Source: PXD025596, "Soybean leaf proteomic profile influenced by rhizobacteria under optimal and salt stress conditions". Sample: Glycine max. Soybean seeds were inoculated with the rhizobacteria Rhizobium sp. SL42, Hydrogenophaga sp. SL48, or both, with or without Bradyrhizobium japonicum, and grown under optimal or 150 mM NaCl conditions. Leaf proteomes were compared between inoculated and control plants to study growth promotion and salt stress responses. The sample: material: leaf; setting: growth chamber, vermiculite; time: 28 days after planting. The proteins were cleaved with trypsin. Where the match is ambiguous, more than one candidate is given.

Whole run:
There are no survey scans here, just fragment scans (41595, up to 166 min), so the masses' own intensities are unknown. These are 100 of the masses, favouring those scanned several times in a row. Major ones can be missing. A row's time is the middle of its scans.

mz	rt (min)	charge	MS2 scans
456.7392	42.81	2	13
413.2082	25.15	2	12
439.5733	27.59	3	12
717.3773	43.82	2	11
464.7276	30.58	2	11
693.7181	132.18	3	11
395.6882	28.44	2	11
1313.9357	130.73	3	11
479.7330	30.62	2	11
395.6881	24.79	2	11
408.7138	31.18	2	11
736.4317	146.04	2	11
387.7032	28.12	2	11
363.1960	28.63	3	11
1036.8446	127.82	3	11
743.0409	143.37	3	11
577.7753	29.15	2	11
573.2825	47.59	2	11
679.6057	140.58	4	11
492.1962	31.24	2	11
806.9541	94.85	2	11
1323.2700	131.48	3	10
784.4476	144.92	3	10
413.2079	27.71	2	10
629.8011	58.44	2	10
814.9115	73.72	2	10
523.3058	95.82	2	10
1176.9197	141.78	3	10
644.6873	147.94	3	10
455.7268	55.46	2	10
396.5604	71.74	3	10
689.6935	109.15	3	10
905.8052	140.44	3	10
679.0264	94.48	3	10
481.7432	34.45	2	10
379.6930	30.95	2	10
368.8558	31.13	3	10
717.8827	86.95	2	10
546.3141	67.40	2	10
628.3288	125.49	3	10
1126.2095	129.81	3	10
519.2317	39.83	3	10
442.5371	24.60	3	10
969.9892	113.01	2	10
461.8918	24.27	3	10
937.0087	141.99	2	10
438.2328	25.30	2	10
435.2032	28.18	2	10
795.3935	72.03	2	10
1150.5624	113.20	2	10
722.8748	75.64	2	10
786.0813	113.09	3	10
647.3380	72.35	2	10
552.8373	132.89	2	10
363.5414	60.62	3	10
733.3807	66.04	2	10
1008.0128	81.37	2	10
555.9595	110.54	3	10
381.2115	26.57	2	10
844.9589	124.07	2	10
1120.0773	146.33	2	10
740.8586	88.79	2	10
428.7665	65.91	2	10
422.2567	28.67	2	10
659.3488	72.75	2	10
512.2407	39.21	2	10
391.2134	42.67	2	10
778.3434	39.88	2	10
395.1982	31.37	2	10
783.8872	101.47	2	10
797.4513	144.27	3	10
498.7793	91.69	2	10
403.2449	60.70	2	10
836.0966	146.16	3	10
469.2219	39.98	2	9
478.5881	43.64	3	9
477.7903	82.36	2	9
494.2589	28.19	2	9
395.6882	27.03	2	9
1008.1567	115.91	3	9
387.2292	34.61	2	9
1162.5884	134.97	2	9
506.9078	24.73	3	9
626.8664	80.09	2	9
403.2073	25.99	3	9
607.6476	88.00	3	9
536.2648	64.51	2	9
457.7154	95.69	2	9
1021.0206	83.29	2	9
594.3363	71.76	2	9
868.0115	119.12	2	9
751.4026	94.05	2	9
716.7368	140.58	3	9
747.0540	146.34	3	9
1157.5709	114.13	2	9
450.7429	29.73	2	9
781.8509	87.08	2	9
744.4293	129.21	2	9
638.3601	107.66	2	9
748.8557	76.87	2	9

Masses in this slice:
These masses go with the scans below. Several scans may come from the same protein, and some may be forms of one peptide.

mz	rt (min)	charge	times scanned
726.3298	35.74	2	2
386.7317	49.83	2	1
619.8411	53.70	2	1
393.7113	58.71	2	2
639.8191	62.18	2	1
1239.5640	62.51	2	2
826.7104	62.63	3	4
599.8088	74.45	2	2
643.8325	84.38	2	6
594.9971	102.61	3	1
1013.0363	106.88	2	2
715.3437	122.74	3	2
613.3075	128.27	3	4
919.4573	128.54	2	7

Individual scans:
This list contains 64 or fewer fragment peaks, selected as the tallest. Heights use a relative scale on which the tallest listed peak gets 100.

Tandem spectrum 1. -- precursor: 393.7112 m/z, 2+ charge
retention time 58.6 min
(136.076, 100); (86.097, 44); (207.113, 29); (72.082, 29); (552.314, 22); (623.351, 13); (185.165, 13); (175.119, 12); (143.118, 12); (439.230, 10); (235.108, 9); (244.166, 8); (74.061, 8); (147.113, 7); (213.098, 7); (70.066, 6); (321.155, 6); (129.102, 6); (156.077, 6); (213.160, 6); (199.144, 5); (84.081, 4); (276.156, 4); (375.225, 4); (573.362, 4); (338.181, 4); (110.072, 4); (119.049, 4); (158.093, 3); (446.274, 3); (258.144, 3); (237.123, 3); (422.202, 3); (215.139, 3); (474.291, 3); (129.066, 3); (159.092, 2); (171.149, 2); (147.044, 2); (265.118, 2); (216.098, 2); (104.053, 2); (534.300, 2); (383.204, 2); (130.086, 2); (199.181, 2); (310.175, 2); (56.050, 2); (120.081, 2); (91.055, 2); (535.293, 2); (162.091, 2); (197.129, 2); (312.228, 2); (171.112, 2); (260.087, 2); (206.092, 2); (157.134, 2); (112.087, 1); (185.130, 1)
Potential peptides:
- SFKGYGK (45%)
Protein: pectinesterase (GLYMA_07G046000, K7KZN7), if the peptide is right
Explained peaks:
136.076,imm. Y
207.113,a2
552.314,y5
235.108,b2
147.113,y1
129.102,y1-H2O
84.081,imm. K-NH3
130.086,y1-NH3
120.081,imm. F
535.293,y5-NH3
Apparently also in the isolation window: VLVVVEK/2 at m/z 393.26, with b2 213.160, y2 276.156, b3 312.228, y3 375.225, y4 474.291, y5 573.362

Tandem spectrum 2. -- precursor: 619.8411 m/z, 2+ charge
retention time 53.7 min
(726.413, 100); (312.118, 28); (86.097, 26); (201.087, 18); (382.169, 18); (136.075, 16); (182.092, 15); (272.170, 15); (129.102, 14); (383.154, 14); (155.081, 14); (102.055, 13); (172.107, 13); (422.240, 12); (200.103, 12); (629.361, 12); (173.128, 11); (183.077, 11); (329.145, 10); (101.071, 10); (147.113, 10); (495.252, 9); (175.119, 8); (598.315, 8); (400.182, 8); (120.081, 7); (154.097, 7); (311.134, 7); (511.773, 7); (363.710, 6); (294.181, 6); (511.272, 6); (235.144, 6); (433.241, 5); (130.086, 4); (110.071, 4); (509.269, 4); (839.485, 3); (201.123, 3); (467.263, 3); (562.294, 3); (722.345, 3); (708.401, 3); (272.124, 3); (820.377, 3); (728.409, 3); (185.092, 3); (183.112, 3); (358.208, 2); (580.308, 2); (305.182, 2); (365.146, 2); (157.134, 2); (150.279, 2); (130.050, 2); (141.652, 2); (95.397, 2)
Potential peptides:
- QAEAIPPVQSAK (99%)
Protein: EF1Bgamma class glutathione S-transferase (EF1BGAMMA4, I1MQS6)
Explained peaks:
726.413,y7
312.118,b3-NH3
86.097,imm. L/I
201.087,internal AE
382.169,b4-H2O
182.092,b2-H2O
129.102,y1-H2O
383.154,b4-NH3
102.055,imm. E
172.107,a2
422.240,internal PPVQ
200.103,b2
629.361,y6
183.077,b2-NH3
329.145,b3
101.071,a1
147.113,y1
495.252,b5-H2O
400.182,b4
311.134,b3-H2O
363.710,y7^2
294.181,internal PPV
433.241,y4
130.086,y1-NH3
509.269,internal PPVQS
201.123,y2-NH3
708.401,y7-H2O
272.124,internal AEA
580.308,internal PPVQSA
305.182,y3

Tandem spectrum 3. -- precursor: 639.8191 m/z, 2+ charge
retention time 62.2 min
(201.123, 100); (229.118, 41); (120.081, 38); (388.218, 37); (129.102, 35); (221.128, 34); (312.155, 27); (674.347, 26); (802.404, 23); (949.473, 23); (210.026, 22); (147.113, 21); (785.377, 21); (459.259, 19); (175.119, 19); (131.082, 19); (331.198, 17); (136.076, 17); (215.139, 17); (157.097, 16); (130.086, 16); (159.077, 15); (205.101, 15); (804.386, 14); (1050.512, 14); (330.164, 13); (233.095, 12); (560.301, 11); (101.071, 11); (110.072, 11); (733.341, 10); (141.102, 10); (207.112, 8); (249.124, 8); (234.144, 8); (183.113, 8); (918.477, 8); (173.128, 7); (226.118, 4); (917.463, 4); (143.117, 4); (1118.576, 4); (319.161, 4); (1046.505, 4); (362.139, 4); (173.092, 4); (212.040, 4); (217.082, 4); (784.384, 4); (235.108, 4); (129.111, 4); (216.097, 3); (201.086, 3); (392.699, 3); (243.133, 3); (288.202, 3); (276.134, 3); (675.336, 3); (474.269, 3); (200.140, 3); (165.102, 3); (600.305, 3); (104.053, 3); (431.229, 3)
Potential peptides:
- DLTFQNTAGPSK (70%)
- DITFQNTAGPSK (30%)
Protein: pectinesterase (GLYMA_07G046000, K7KZN7)
Explained peaks (top candidate):
201.123,a2
229.118,b2
120.081,imm. F
388.218,y4
129.102,y1-H2O
221.128,internal TF-CO
312.155,b3-H2O
674.347,y7
802.404,y8
949.473,y9
147.113,y1
785.377,y8-NH3
459.259,y5
331.198,y3
215.139,internal LT
130.086,y1-NH3
1050.512,y10
330.164,b3
560.301,y6
101.071,imm. Q
249.124,internal TF
234.144,y2
226.118,internal AGP
173.092,internal TA
784.384,y8-H2O
216.097,internal NT
392.699,y8-H2O^2
276.134,internal FQ

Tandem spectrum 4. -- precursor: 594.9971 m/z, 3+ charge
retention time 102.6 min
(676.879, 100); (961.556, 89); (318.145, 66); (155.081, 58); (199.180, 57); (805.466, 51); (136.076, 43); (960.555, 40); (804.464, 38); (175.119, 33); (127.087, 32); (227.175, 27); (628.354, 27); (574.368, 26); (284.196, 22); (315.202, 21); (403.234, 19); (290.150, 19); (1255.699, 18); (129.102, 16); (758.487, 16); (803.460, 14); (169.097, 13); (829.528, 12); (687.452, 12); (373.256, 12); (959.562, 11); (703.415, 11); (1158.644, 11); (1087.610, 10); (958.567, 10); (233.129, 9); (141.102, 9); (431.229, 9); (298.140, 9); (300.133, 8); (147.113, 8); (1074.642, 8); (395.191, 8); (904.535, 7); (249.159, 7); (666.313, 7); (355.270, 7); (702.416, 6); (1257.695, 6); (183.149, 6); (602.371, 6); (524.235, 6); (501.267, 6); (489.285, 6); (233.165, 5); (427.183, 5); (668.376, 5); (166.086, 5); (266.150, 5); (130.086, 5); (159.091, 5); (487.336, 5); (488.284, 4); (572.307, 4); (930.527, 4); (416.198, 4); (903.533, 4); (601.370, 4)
Potential peptides:
- GPYLPPAEEAAISALKR (99%)
Protein: EF1Bgamma class glutathione S-transferase (EF1BGAMMA4, I1MQS6)
Explained peaks:
676.879,y13^2
318.145,b3
155.081,b2
136.076,imm. Y
175.119,y1
127.087,a2
628.354,y12^2
574.368,y5
403.234,a4
290.150,a3
1255.699,y12
758.487,y7
169.097,internal PA
829.528,y8
687.452,y6
959.562,y9 isotope
1158.644,y11
1087.610,y10
958.567,y9
141.102,internal PA-CO
431.229,b4
298.140,internal PAE
300.133,b3-H2O
395.191,internal PPAE
524.235,internal PPAEE
489.285,y14^3
427.183,internal PAEE
266.150,internal PPA
487.336,y4

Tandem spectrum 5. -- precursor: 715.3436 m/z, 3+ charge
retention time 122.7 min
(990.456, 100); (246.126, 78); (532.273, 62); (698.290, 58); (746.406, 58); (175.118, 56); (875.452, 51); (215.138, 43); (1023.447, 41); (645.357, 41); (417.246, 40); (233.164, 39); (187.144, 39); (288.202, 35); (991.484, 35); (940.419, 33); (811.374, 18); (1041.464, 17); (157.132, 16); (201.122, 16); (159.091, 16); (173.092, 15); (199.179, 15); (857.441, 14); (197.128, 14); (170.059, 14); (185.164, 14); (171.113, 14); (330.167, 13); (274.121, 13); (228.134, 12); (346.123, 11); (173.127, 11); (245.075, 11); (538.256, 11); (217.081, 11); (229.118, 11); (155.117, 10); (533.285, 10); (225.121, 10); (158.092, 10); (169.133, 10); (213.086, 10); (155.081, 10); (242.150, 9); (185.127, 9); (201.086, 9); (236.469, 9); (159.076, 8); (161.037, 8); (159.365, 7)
Potential peptides:
- TALHDC[Carbamidomethyl]LETIDETLDELR (99%)
Protein: pectinesterase (GLYMA_07G046000, K7KZN7)
Explained peaks:
990.456,y8
246.126,internal C[Carbamidomethyl]L-CO
532.273,y4
698.290,b6
746.406,y6
175.118,y1
875.452,y7
215.138,internal TI
1023.447,b9-H2O
645.357,y5
417.246,y3
187.144,internal TI-CO
288.202,y2
940.419,b8
811.374,b7
1041.464,b9
157.132,internal AL-CO
201.122,internal ID-CO
173.092,b2
857.441,y7-H2O
197.128,internal TI-H2O
330.167,internal TID
274.121,internal C[Carbamidomethyl]L
346.123,internal DET
245.075,internal DE
538.256,b5
217.081,internal DE-CO
229.118,internal ID
158.092,y1-NH3
155.081,b2-H2O
185.127,internal AL

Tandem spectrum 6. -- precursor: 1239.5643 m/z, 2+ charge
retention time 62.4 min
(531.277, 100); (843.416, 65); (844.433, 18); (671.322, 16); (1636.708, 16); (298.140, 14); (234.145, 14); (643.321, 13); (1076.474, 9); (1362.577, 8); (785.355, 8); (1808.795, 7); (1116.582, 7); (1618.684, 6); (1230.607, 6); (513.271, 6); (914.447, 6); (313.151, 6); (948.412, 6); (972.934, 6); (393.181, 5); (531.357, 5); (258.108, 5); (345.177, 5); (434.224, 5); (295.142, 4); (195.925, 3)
Potential peptides:
- AADYLHNYQGDNTTAPSQPAESK (99%)
Protein: Nodulin-related protein 1 (LOC100813859, C6TMA8)
Explained peaks:
531.277,y5
843.416,y8
671.322,b6
298.140,internal PAE
234.145,y2
643.321,a6
1076.474,b9
1362.577,b12
785.355,b7
1618.684,b15-NH3
1230.607,y12
513.271,y5-H2O
914.447,y9
313.151,internal PSQ
948.412,b8
972.934,y18^2
258.108,b3
345.177,y3-H2O
434.224,y4
295.142,internal PSQ-H2O

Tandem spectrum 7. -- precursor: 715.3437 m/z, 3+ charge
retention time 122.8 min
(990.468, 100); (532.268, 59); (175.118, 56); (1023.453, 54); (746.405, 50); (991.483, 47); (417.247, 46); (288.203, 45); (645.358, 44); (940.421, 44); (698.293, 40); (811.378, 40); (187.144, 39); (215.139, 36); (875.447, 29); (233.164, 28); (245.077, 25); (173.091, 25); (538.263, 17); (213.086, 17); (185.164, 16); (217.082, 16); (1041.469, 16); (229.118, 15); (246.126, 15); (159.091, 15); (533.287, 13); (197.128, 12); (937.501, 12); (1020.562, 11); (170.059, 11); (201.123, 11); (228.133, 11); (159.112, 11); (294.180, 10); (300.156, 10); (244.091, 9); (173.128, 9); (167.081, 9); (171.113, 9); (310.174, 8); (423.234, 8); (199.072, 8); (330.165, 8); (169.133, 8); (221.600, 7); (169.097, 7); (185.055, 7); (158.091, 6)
The same precursor as scan 5 and at about the same time. Shared peaks include that scan's y1, y2, y3, y4, y5, y6, y7 and y8.
Potential peptides:
- TALHDC[Carbamidomethyl]LETIDETLDELR (99%)
Protein: pectinesterase (GLYMA_07G046000, K7KZN7)
Explained peaks:
990.468,y8
532.268,y4
175.118,y1
1023.453,b9-H2O
746.405,y6
417.247,y3
288.203,y2
645.358,y5
940.421,b8
698.293,b6
811.378,b7
187.144,internal TI-CO
215.139,internal TI
875.447,y7
245.077,internal DE
173.091,b2
538.263,b5
217.082,internal DE-CO
1041.469,b9
229.118,internal ID
197.128,internal TI-H2O
201.123,internal ID-CO
423.234,b4
330.165,internal TID
158.091,y1-NH3

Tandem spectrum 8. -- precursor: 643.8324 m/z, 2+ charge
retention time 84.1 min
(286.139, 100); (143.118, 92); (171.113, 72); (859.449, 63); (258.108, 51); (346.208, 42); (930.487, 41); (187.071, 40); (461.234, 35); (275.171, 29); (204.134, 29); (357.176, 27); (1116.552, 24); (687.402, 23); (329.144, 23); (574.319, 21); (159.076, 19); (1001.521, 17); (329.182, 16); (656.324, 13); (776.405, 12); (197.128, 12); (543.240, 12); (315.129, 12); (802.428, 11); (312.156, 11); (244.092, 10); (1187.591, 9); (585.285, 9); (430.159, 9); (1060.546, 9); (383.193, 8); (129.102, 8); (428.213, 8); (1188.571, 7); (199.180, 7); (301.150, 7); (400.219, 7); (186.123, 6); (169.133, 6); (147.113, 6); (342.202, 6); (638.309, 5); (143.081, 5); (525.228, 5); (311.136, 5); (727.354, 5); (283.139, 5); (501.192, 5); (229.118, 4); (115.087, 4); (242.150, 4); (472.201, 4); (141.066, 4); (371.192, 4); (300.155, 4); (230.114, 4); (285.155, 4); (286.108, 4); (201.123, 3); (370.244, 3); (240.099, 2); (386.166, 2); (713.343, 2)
Potential peptides:
- VADAAGDLLDAAGK (99%)
Protein: Nodulin-related protein 1 (LOC100813859, C6TMA8)
Explained peaks:
286.139,b3
143.118,a2
171.113,b2
859.449,y9
258.108,internal ADA
346.208,y4
930.487,y10
187.071,internal AD
461.234,y5
275.171,y3
204.134,y2
357.176,b4
1116.552,y12
687.402,y7
329.144,internal ADAA
574.319,y6
159.076,internal AD-CO
1001.521,y11
329.182,y4-NH3
315.129,internal DAAG
802.428,y8
244.092,internal AGD
1187.591,y13
129.102,y1-H2O
428.213,b5
400.219,a5
186.123,y2-H2O
147.113,y1
342.202,internal DLL
143.081,internal AA
229.118,internal DL
115.087,internal AA-CO
371.192,internal LDAA
300.155,internal LDA
201.123,internal DL-CO
713.343,b8

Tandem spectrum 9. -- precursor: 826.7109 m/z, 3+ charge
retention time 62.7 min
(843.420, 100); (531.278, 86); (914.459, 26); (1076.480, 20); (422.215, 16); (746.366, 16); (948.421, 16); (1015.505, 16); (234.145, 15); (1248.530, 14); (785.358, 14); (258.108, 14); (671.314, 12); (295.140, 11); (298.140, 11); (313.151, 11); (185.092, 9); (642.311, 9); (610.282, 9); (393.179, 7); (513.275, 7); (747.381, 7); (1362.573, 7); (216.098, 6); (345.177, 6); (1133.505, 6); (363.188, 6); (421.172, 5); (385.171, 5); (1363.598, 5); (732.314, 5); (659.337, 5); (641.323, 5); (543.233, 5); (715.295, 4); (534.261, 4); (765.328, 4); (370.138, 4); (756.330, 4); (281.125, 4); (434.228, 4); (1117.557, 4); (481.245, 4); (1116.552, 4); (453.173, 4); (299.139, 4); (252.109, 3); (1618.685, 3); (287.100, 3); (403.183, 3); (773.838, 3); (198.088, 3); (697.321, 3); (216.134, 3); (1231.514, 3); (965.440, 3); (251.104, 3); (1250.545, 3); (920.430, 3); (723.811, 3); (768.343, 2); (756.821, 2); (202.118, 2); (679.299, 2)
The same neutral mass as scan 6, in a different charge state and at about the same time. Shared peaks include that scan's b8, b9, b12, y2, y4, y5, y8 and y9.
Potential peptides:
- AADYLHNYQGDNTTAPSQPAESK (99%)
Protein: Nodulin-related protein 1 (LOC100813859, C6TMA8)
Explained peaks:
843.420,y8
531.278,y5
914.459,y9
1076.480,b9
422.215,y8^2
746.366,y7
948.421,b8
1015.505,y10
234.145,y2
1248.530,b11
785.358,b7
258.108,b3
671.314,b6
295.140,internal PSQ-H2O
298.140,internal PAE
313.151,internal PSQ
185.092,internal PS
642.311,y6-NH3
610.282,internal PSQPAE
393.179,b7^2
1362.573,b12
216.098,internal NT
345.177,y3-H2O
1133.505,b10
363.188,y3
421.172,b4
385.171,internal PAES
732.314,b13^2
659.337,y6
641.323,y6-H2O
543.233,internal HNYQ
534.261,b5
434.228,y4
1117.557,y11 isotope
1116.552,y11
252.109,internal HN
1618.685,b15-NH3
287.100,internal GDN
773.838,b14-H2O^2
198.088,internal NT-H2O
216.134,y2-H2O
920.430,a8

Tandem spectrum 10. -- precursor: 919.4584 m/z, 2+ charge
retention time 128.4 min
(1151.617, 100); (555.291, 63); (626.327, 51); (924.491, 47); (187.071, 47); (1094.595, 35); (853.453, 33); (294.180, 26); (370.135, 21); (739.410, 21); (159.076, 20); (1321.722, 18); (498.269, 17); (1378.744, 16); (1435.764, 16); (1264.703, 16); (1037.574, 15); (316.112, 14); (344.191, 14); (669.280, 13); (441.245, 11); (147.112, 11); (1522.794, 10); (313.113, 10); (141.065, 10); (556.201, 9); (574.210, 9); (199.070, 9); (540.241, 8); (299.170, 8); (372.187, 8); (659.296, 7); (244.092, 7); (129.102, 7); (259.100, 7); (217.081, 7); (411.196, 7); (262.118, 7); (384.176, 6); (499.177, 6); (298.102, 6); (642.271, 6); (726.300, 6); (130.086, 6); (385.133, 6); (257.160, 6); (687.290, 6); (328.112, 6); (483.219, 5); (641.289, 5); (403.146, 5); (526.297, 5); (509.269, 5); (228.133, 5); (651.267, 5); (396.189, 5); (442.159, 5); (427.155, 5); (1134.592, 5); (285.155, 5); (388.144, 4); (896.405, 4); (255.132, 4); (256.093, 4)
Potential peptides:
- GEESGGGLGGLANLAGGFFK (99%)
Protein: Nodulin-related protein 1 (LOC100813859, C6TMA8)
Explained peaks:
1151.617,y12
555.291,y5
626.327,y6
924.491,y9
187.071,b2
1094.595,y11
853.453,y8
294.180,y2
739.410,y7
159.076,a2
1321.722,y14
498.269,y4
1378.744,y15
1435.764,y16
1264.703,y13
1037.574,y10
316.112,b3
669.280,b8-H2O
441.245,y3
147.112,y1
1522.794,y17
556.201,b7-H2O
574.210,b7
199.070,internal ES-H2O
299.170,internal LAN
659.296,a8
129.102,y1-H2O
217.081,internal ES
262.118,internal GGF
499.177,b6-H2O
298.102,b3-H2O
726.300,b9-H2O
130.086,y1-NH3
385.133,b4-H2O
687.290,b8
403.146,b4
228.133,internal NL
442.159,b5-H2O
1134.592,y12-NH3
285.155,internal GGGL
896.405,b11-H2O

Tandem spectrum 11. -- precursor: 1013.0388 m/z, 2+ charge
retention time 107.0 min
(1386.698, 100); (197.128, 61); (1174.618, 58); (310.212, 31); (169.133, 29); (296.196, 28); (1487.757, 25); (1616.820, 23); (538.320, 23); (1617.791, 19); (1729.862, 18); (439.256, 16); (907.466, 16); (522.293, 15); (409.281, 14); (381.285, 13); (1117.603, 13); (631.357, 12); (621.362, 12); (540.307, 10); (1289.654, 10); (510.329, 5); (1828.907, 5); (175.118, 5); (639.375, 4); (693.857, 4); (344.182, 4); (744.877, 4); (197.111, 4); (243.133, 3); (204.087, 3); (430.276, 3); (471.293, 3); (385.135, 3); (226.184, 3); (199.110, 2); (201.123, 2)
Potential peptides:
- VPVLETPDGPIFESNAIAR (99%)
Protein: EF1Bgamma class glutathione S-transferase (EF1BGAMMA4, I1MQS6)
Explained peaks:
1386.698,y13
197.128,b2
1174.618,y11
310.212,internal PVL
169.133,a2
296.196,b3
1487.757,y14
1616.820,y15
538.320,b5
1729.862,y16
439.256,internal PVLE
907.466,y8
409.281,b4
381.285,a4
1117.603,y10
631.357,y6
621.362,b6-H2O
540.307,internal PVLET
1289.654,y12
510.329,a5
175.118,y1
639.375,b6
693.857,y13^2
344.182,internal LET
243.133,internal LE
430.276,y4
199.110,internal TP

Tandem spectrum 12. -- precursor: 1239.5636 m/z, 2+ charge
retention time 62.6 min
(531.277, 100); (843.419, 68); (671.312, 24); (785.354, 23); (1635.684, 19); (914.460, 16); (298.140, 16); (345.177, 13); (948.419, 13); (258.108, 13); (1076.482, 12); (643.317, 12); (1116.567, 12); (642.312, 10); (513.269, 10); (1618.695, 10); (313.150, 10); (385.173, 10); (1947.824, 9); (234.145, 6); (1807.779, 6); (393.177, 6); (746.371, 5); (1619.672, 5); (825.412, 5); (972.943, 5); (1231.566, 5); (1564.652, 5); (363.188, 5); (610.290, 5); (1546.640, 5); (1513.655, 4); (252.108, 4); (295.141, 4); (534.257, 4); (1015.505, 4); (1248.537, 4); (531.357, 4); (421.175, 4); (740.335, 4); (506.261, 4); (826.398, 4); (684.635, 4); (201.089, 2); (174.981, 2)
Same precursor as scan 6 and at about the same time. Shared peaks include scan 6's b7, b8, b9, y2, y5, y8, y9 and y18^2.
Potential peptides:
- AADYLHNYQGDNTTAPSQPAESK (99%)
Protein: Nodulin-related protein 1 (LOC100813859, C6TMA8)
Explained peaks:
531.277,y5
843.419,y8
671.312,b6
785.354,b7
1635.684,b15
914.460,y9
298.140,internal PAE
345.177,y3-H2O
948.419,b8
258.108,b3
1076.482,b9
643.317,a6
1116.567,y11
642.312,y6-NH3
513.269,y5-H2O
1618.695,b15-NH3
313.150,internal PSQ
385.173,internal PAES
1947.824,b18
234.145,y2
1807.779,y17
393.177,a4
746.371,y7
825.412,y8-H2O
972.943,y18^2
1564.652,b14
363.188,y3
1546.640,b14-H2O
1513.655,y15-NH3
252.108,internal HN
295.141,internal PSQ-H2O
534.257,b5
1015.505,y10
1248.537,b11
421.175,b4
506.261,a5
826.398,y8-NH3
201.089,internal AE

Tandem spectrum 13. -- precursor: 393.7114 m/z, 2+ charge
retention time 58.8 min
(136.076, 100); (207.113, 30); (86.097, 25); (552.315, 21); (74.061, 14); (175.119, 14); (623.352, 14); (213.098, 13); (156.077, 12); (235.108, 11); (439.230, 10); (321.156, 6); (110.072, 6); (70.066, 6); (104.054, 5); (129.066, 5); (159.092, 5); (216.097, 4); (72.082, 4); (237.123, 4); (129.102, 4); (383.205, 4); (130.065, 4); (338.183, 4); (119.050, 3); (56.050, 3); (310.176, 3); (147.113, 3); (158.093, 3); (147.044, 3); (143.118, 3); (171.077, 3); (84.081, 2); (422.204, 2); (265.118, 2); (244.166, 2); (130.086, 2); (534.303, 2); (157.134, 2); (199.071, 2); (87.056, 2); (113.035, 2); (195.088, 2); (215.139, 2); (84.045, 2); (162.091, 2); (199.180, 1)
Potential peptides:
- SFKGYGK (65%)
Protein: pectinesterase (GLYMA_07G046000, K7KZN7), if the peptide is right
Explained peaks:
136.076,imm. Y
207.113,a2
552.315,y5
235.108,b2
129.102,y1-H2O
147.113,y1
84.081,imm. K-NH3
130.086,y1-NH3

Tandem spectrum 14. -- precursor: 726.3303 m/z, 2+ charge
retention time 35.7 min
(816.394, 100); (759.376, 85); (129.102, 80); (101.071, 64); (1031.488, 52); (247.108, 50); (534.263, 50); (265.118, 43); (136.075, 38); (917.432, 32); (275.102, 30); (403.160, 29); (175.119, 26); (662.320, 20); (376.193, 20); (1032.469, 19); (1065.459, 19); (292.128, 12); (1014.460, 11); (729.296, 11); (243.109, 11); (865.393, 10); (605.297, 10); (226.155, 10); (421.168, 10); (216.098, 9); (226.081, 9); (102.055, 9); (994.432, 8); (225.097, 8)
Potential peptides:
- EYQNTGPGAGTSNR (99%)
Protein: pectinesterase (GLYMA_07G046000, K7KZN7)
Explained peaks:
816.394,y9
759.376,y8
101.071,imm. Q
1031.488,y11
534.263,y5
265.118,a2
136.075,imm. Y
917.432,y10
275.102,b2-H2O
403.160,b3-H2O
175.119,y1
662.320,y7
376.193,y3
292.128,internal YQ
1014.460,y11-NH3
243.109,internal QN
605.297,y6
421.168,b3
216.098,internal NT
102.055,a1

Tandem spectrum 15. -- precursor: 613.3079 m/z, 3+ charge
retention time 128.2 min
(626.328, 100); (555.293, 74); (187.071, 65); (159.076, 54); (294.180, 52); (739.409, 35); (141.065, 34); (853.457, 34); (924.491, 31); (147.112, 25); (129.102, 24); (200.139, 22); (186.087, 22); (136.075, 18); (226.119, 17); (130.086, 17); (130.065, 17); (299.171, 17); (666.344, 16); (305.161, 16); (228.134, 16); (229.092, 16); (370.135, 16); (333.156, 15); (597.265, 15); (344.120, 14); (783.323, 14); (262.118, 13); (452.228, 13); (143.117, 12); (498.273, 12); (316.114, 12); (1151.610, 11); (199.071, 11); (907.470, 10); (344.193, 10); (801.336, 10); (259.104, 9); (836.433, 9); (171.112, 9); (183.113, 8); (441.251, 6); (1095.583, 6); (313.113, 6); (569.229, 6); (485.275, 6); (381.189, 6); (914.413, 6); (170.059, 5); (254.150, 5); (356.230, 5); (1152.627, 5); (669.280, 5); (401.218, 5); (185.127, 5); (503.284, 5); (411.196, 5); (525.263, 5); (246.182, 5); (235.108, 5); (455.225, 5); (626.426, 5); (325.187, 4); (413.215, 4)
Same neutral mass as scan 10, at another charge and at about the same time. The peaks in common include that scan's y3, y4, y5, y6, y7, y8, y9 and y12.
Potential peptides:
- GEESGGGLGGLANLAGGFFK (99%)
Protein: Nodulin-related protein 1 (LOC100813859, C6TMA8)
Explained peaks:
626.328,y6
555.293,y5
187.071,b2
159.076,a2
294.180,y2
739.409,y7
853.457,y8
924.491,y9
147.112,y1
129.102,y1-H2O
200.139,internal NL-CO
186.087,internal AN
130.086,y1-NH3
299.171,internal LAN
228.134,internal NL
333.156,internal AGGF
783.323,b10-H2O
262.118,internal GGF
143.117,internal GL-CO
498.273,y4
316.114,b3
1151.610,y12
907.470,y9-NH3
801.336,b10
259.104,internal SGGG
836.433,y8-NH3
171.112,internal GL
441.251,y3
914.413,b11
669.280,b8-H2O
185.127,internal LA

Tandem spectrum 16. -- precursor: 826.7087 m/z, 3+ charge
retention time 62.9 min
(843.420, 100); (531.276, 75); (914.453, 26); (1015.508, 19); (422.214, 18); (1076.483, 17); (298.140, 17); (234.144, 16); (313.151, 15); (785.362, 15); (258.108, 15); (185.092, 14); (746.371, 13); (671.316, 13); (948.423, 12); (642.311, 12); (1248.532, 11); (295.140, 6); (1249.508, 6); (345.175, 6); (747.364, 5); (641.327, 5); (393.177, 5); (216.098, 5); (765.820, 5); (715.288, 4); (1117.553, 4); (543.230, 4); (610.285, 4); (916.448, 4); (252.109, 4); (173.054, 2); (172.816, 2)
The same precursor as scan 9 and at about the same time. The peaks in common include that scan's b11, y2, y5, y7, y8, y8^2, y9 and y10.
Potential peptides:
- AADYLHNYQGDNTTAPSQPAESK (99%)
Protein: Nodulin-related protein 1 (LOC100813859, C6TMA8)
Explained peaks:
843.420,y8
531.276,y5
914.453,y9
1015.508,y10
422.214,y8^2
1076.483,b9
298.140,internal PAE
234.144,y2
313.151,internal PSQ
785.362,b7
258.108,b3
185.092,internal PS
746.371,y7
671.316,b6
948.423,b8
642.311,y6-NH3
1248.532,b11
295.140,internal PSQ-H2O
345.175,y3-H2O
641.327,y6-H2O
393.177,b7^2
216.098,internal NT
543.230,internal HNYQ
610.285,internal PSQPAE
252.109,internal HN
173.054,internal GD

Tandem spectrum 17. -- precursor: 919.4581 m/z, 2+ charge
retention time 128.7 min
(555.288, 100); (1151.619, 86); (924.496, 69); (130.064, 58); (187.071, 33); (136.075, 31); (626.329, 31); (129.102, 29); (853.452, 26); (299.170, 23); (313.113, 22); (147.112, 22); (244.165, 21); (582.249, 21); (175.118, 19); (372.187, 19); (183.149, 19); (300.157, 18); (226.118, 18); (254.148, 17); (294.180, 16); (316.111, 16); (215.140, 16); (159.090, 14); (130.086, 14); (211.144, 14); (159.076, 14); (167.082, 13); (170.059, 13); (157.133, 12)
Same neutral mass as scan 15, at another charge. Shared peaks include scan 15's b3, y1, y2, y5, y6, y8, y9 and y12.
Potential peptides:
- GEESGGGLGGLANLAGGFFK (90%)
Protein: Nodulin-related protein 1 (LOC100813859, C6TMA8)
Explained peaks:
555.288,y5
1151.619,y12
924.496,y9
187.071,b2
626.329,y6
129.102,y1-H2O
853.452,y8
299.170,internal LAN
147.112,y1
294.180,y2
316.111,b3
130.086,y1-NH3
159.076,a2

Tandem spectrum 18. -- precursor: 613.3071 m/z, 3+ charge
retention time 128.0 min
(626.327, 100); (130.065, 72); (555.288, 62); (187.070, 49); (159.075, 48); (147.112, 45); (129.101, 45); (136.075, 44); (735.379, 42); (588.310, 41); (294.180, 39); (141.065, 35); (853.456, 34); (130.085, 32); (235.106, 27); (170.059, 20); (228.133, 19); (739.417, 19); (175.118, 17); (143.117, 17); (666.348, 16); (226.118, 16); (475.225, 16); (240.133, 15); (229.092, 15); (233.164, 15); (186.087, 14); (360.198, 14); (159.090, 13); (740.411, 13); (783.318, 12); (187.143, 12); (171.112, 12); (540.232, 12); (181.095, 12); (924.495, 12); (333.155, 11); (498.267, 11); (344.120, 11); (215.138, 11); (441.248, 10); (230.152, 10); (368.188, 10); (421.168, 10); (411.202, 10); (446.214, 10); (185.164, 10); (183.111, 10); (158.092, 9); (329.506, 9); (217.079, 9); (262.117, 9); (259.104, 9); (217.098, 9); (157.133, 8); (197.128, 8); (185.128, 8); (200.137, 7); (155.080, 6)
The same neutral mass as scan 17, at another charge. Recurring here: scan 17's b2, y1, y2, y5, y6, y8 and y9.
Potential peptides:
- GEESGGGLGGLANLAGGFFK (99%)
Protein: Nodulin-related protein 1 (LOC100813859, C6TMA8)
Explained peaks:
626.327,y6
555.288,y5
187.070,b2
159.075,a2
147.112,y1
129.101,y1-H2O
294.180,y2
853.456,y8
130.085,y1-NH3
228.133,internal GGL
739.417,y7
186.087,internal AGG
783.318,b10-H2O
924.495,y9
333.155,internal AGGF
498.267,y4
441.248,y3
262.117,internal GGF
259.104,internal SGGG
Apparently also in the isolation window: GSLTPTFAAAALFIDNAR/3 at m/z 612.66, with y1 175.118, y3 360.198, y4 475.225, y5 588.310, y6 735.379

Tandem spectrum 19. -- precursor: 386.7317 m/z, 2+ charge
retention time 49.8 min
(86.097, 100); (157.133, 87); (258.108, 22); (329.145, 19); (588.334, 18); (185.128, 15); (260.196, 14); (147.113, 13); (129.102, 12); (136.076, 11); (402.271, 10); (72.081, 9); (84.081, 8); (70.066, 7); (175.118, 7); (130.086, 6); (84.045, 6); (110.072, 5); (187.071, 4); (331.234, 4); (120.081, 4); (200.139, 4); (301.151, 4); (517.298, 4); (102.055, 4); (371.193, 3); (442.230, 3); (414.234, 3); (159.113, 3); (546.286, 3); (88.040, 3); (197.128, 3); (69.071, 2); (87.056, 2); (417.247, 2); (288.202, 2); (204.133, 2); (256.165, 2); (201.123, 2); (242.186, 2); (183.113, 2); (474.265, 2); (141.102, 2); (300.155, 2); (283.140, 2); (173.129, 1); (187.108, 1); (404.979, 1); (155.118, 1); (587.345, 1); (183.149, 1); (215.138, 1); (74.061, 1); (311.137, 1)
Potential peptides:
- AIADAALK (35%)
- AAIDAALK (35%)
- LAAEQLK (5%)
Explained peaks (top candidate):
86.097,imm. L/I
157.133,a2
258.108,internal ADA
329.145,internal ADAA
588.334,y6
185.128,b2
260.196,y2
147.113,y1
129.102,y1-H2O
402.271,y4
84.081,imm. K-NH3
130.086,y1-NH3
187.071,internal AD
331.234,y3
517.298,y5
371.193,b4
442.230,b5
414.234,a5
88.040,imm. D
256.165,b3
242.186,y2-H2O
300.155,internal IAD

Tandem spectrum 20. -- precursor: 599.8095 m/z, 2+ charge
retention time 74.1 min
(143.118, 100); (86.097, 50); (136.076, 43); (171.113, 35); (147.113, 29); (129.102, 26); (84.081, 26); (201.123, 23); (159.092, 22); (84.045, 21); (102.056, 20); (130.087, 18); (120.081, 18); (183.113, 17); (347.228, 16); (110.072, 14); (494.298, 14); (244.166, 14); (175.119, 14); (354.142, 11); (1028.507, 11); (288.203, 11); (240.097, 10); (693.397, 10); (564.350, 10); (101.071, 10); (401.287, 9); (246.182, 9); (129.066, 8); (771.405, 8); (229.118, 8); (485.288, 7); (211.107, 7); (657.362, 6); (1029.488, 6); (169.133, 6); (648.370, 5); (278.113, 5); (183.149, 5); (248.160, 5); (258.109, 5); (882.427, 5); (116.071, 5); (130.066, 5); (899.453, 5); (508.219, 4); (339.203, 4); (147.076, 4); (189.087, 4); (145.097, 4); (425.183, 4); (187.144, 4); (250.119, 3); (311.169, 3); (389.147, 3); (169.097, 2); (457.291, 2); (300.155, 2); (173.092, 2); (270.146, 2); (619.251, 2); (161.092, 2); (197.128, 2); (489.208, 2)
Potential peptides:
- AVEQNYFTVK (99%)
Protein: pectinesterase (GLYMA_07G046000, K7KZN7)
Explained peaks:
143.118,a2
136.076,imm. Y
171.113,b2
147.113,y1
129.102,y1-H2O
84.081,imm. K-NH3
201.123,internal TV
84.045,imm. E-H2O
102.056,imm. E
130.087,y1-NH3
120.081,imm. F
183.113,internal TV-H2O
347.228,y3
494.298,y4
1028.507,y8
240.097,internal EQ-H2O
101.071,imm. Q
246.182,y2
771.405,y6
229.118,internal VE
211.107,internal VE-H2O
657.362,y5
278.113,internal NY
258.109,internal EQ
882.427,y7-NH3
899.453,y7
425.183,internal NYF
250.119,internal NY-CO
300.155,b3

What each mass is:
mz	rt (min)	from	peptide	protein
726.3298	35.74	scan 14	EYQNTGPGAGTSNR	pectinesterase (K7KZN7)
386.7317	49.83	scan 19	AIADAALK (only a guess)	-
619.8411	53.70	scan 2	QAEAIPPVQSAK	EF1BGAMMA4
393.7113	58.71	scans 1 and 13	SFKGYGK (uncertain)	pectinesterase (K7KZN7), if the peptide is right
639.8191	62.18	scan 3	DLTFQNTAGPSK (I or L uncertain)	pectinesterase (K7KZN7)
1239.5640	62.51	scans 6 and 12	AADYLHNYQGDNTTAPSQPAESK	Nodulin-related protein 1 (C6TMA8)
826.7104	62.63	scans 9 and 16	AADYLHNYQGDNTTAPSQPAESK	Nodulin-related protein 1 (C6TMA8)
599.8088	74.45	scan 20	AVEQNYFTVK	pectinesterase (K7KZN7)
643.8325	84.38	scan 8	VADAAGDLLDAAGK	Nodulin-related protein 1 (C6TMA8)
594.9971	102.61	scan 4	GPYLPPAEEAAISALKR	EF1BGAMMA4
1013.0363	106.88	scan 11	VPVLETPDGPIFESNAIAR	EF1BGAMMA4
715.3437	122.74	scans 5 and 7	TALHDC[Carbamidomethyl]LETIDETLDELR	pectinesterase (K7KZN7)
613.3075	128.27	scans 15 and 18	GEESGGGLGGLANLAGGFFK	Nodulin-related protein 1 (C6TMA8)
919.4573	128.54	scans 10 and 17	GEESGGGLGGLANLAGGFFK	Nodulin-related protein 1 (C6TMA8)

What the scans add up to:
- Scans 2, 4 and 11: 3 peptides of EF1Bgamma class glutathione S-transferase (EF1BGAMMA4, I1MQS6). These scans cover residues 55-73, 121-137 and 209-220 of its 420 residues.
- Scans 3, 5, 7, 14 and 20: 4 peptides of pectinesterase (GLYMA_07G046000, K7KZN7). These scans cover residues 117-126, 141-158, 379-390 and 544-557 of its 1185 residues. Scans 1 and 13 may belong here too.
- Scans 6, 8, 9, 10, 12, 15, 16, 17 and 18: 3 peptides of Nodulin-related protein 1 (LOC100813859, C6TMA8). These scans cover residues 46-59 and 76-118 of its 119 residues.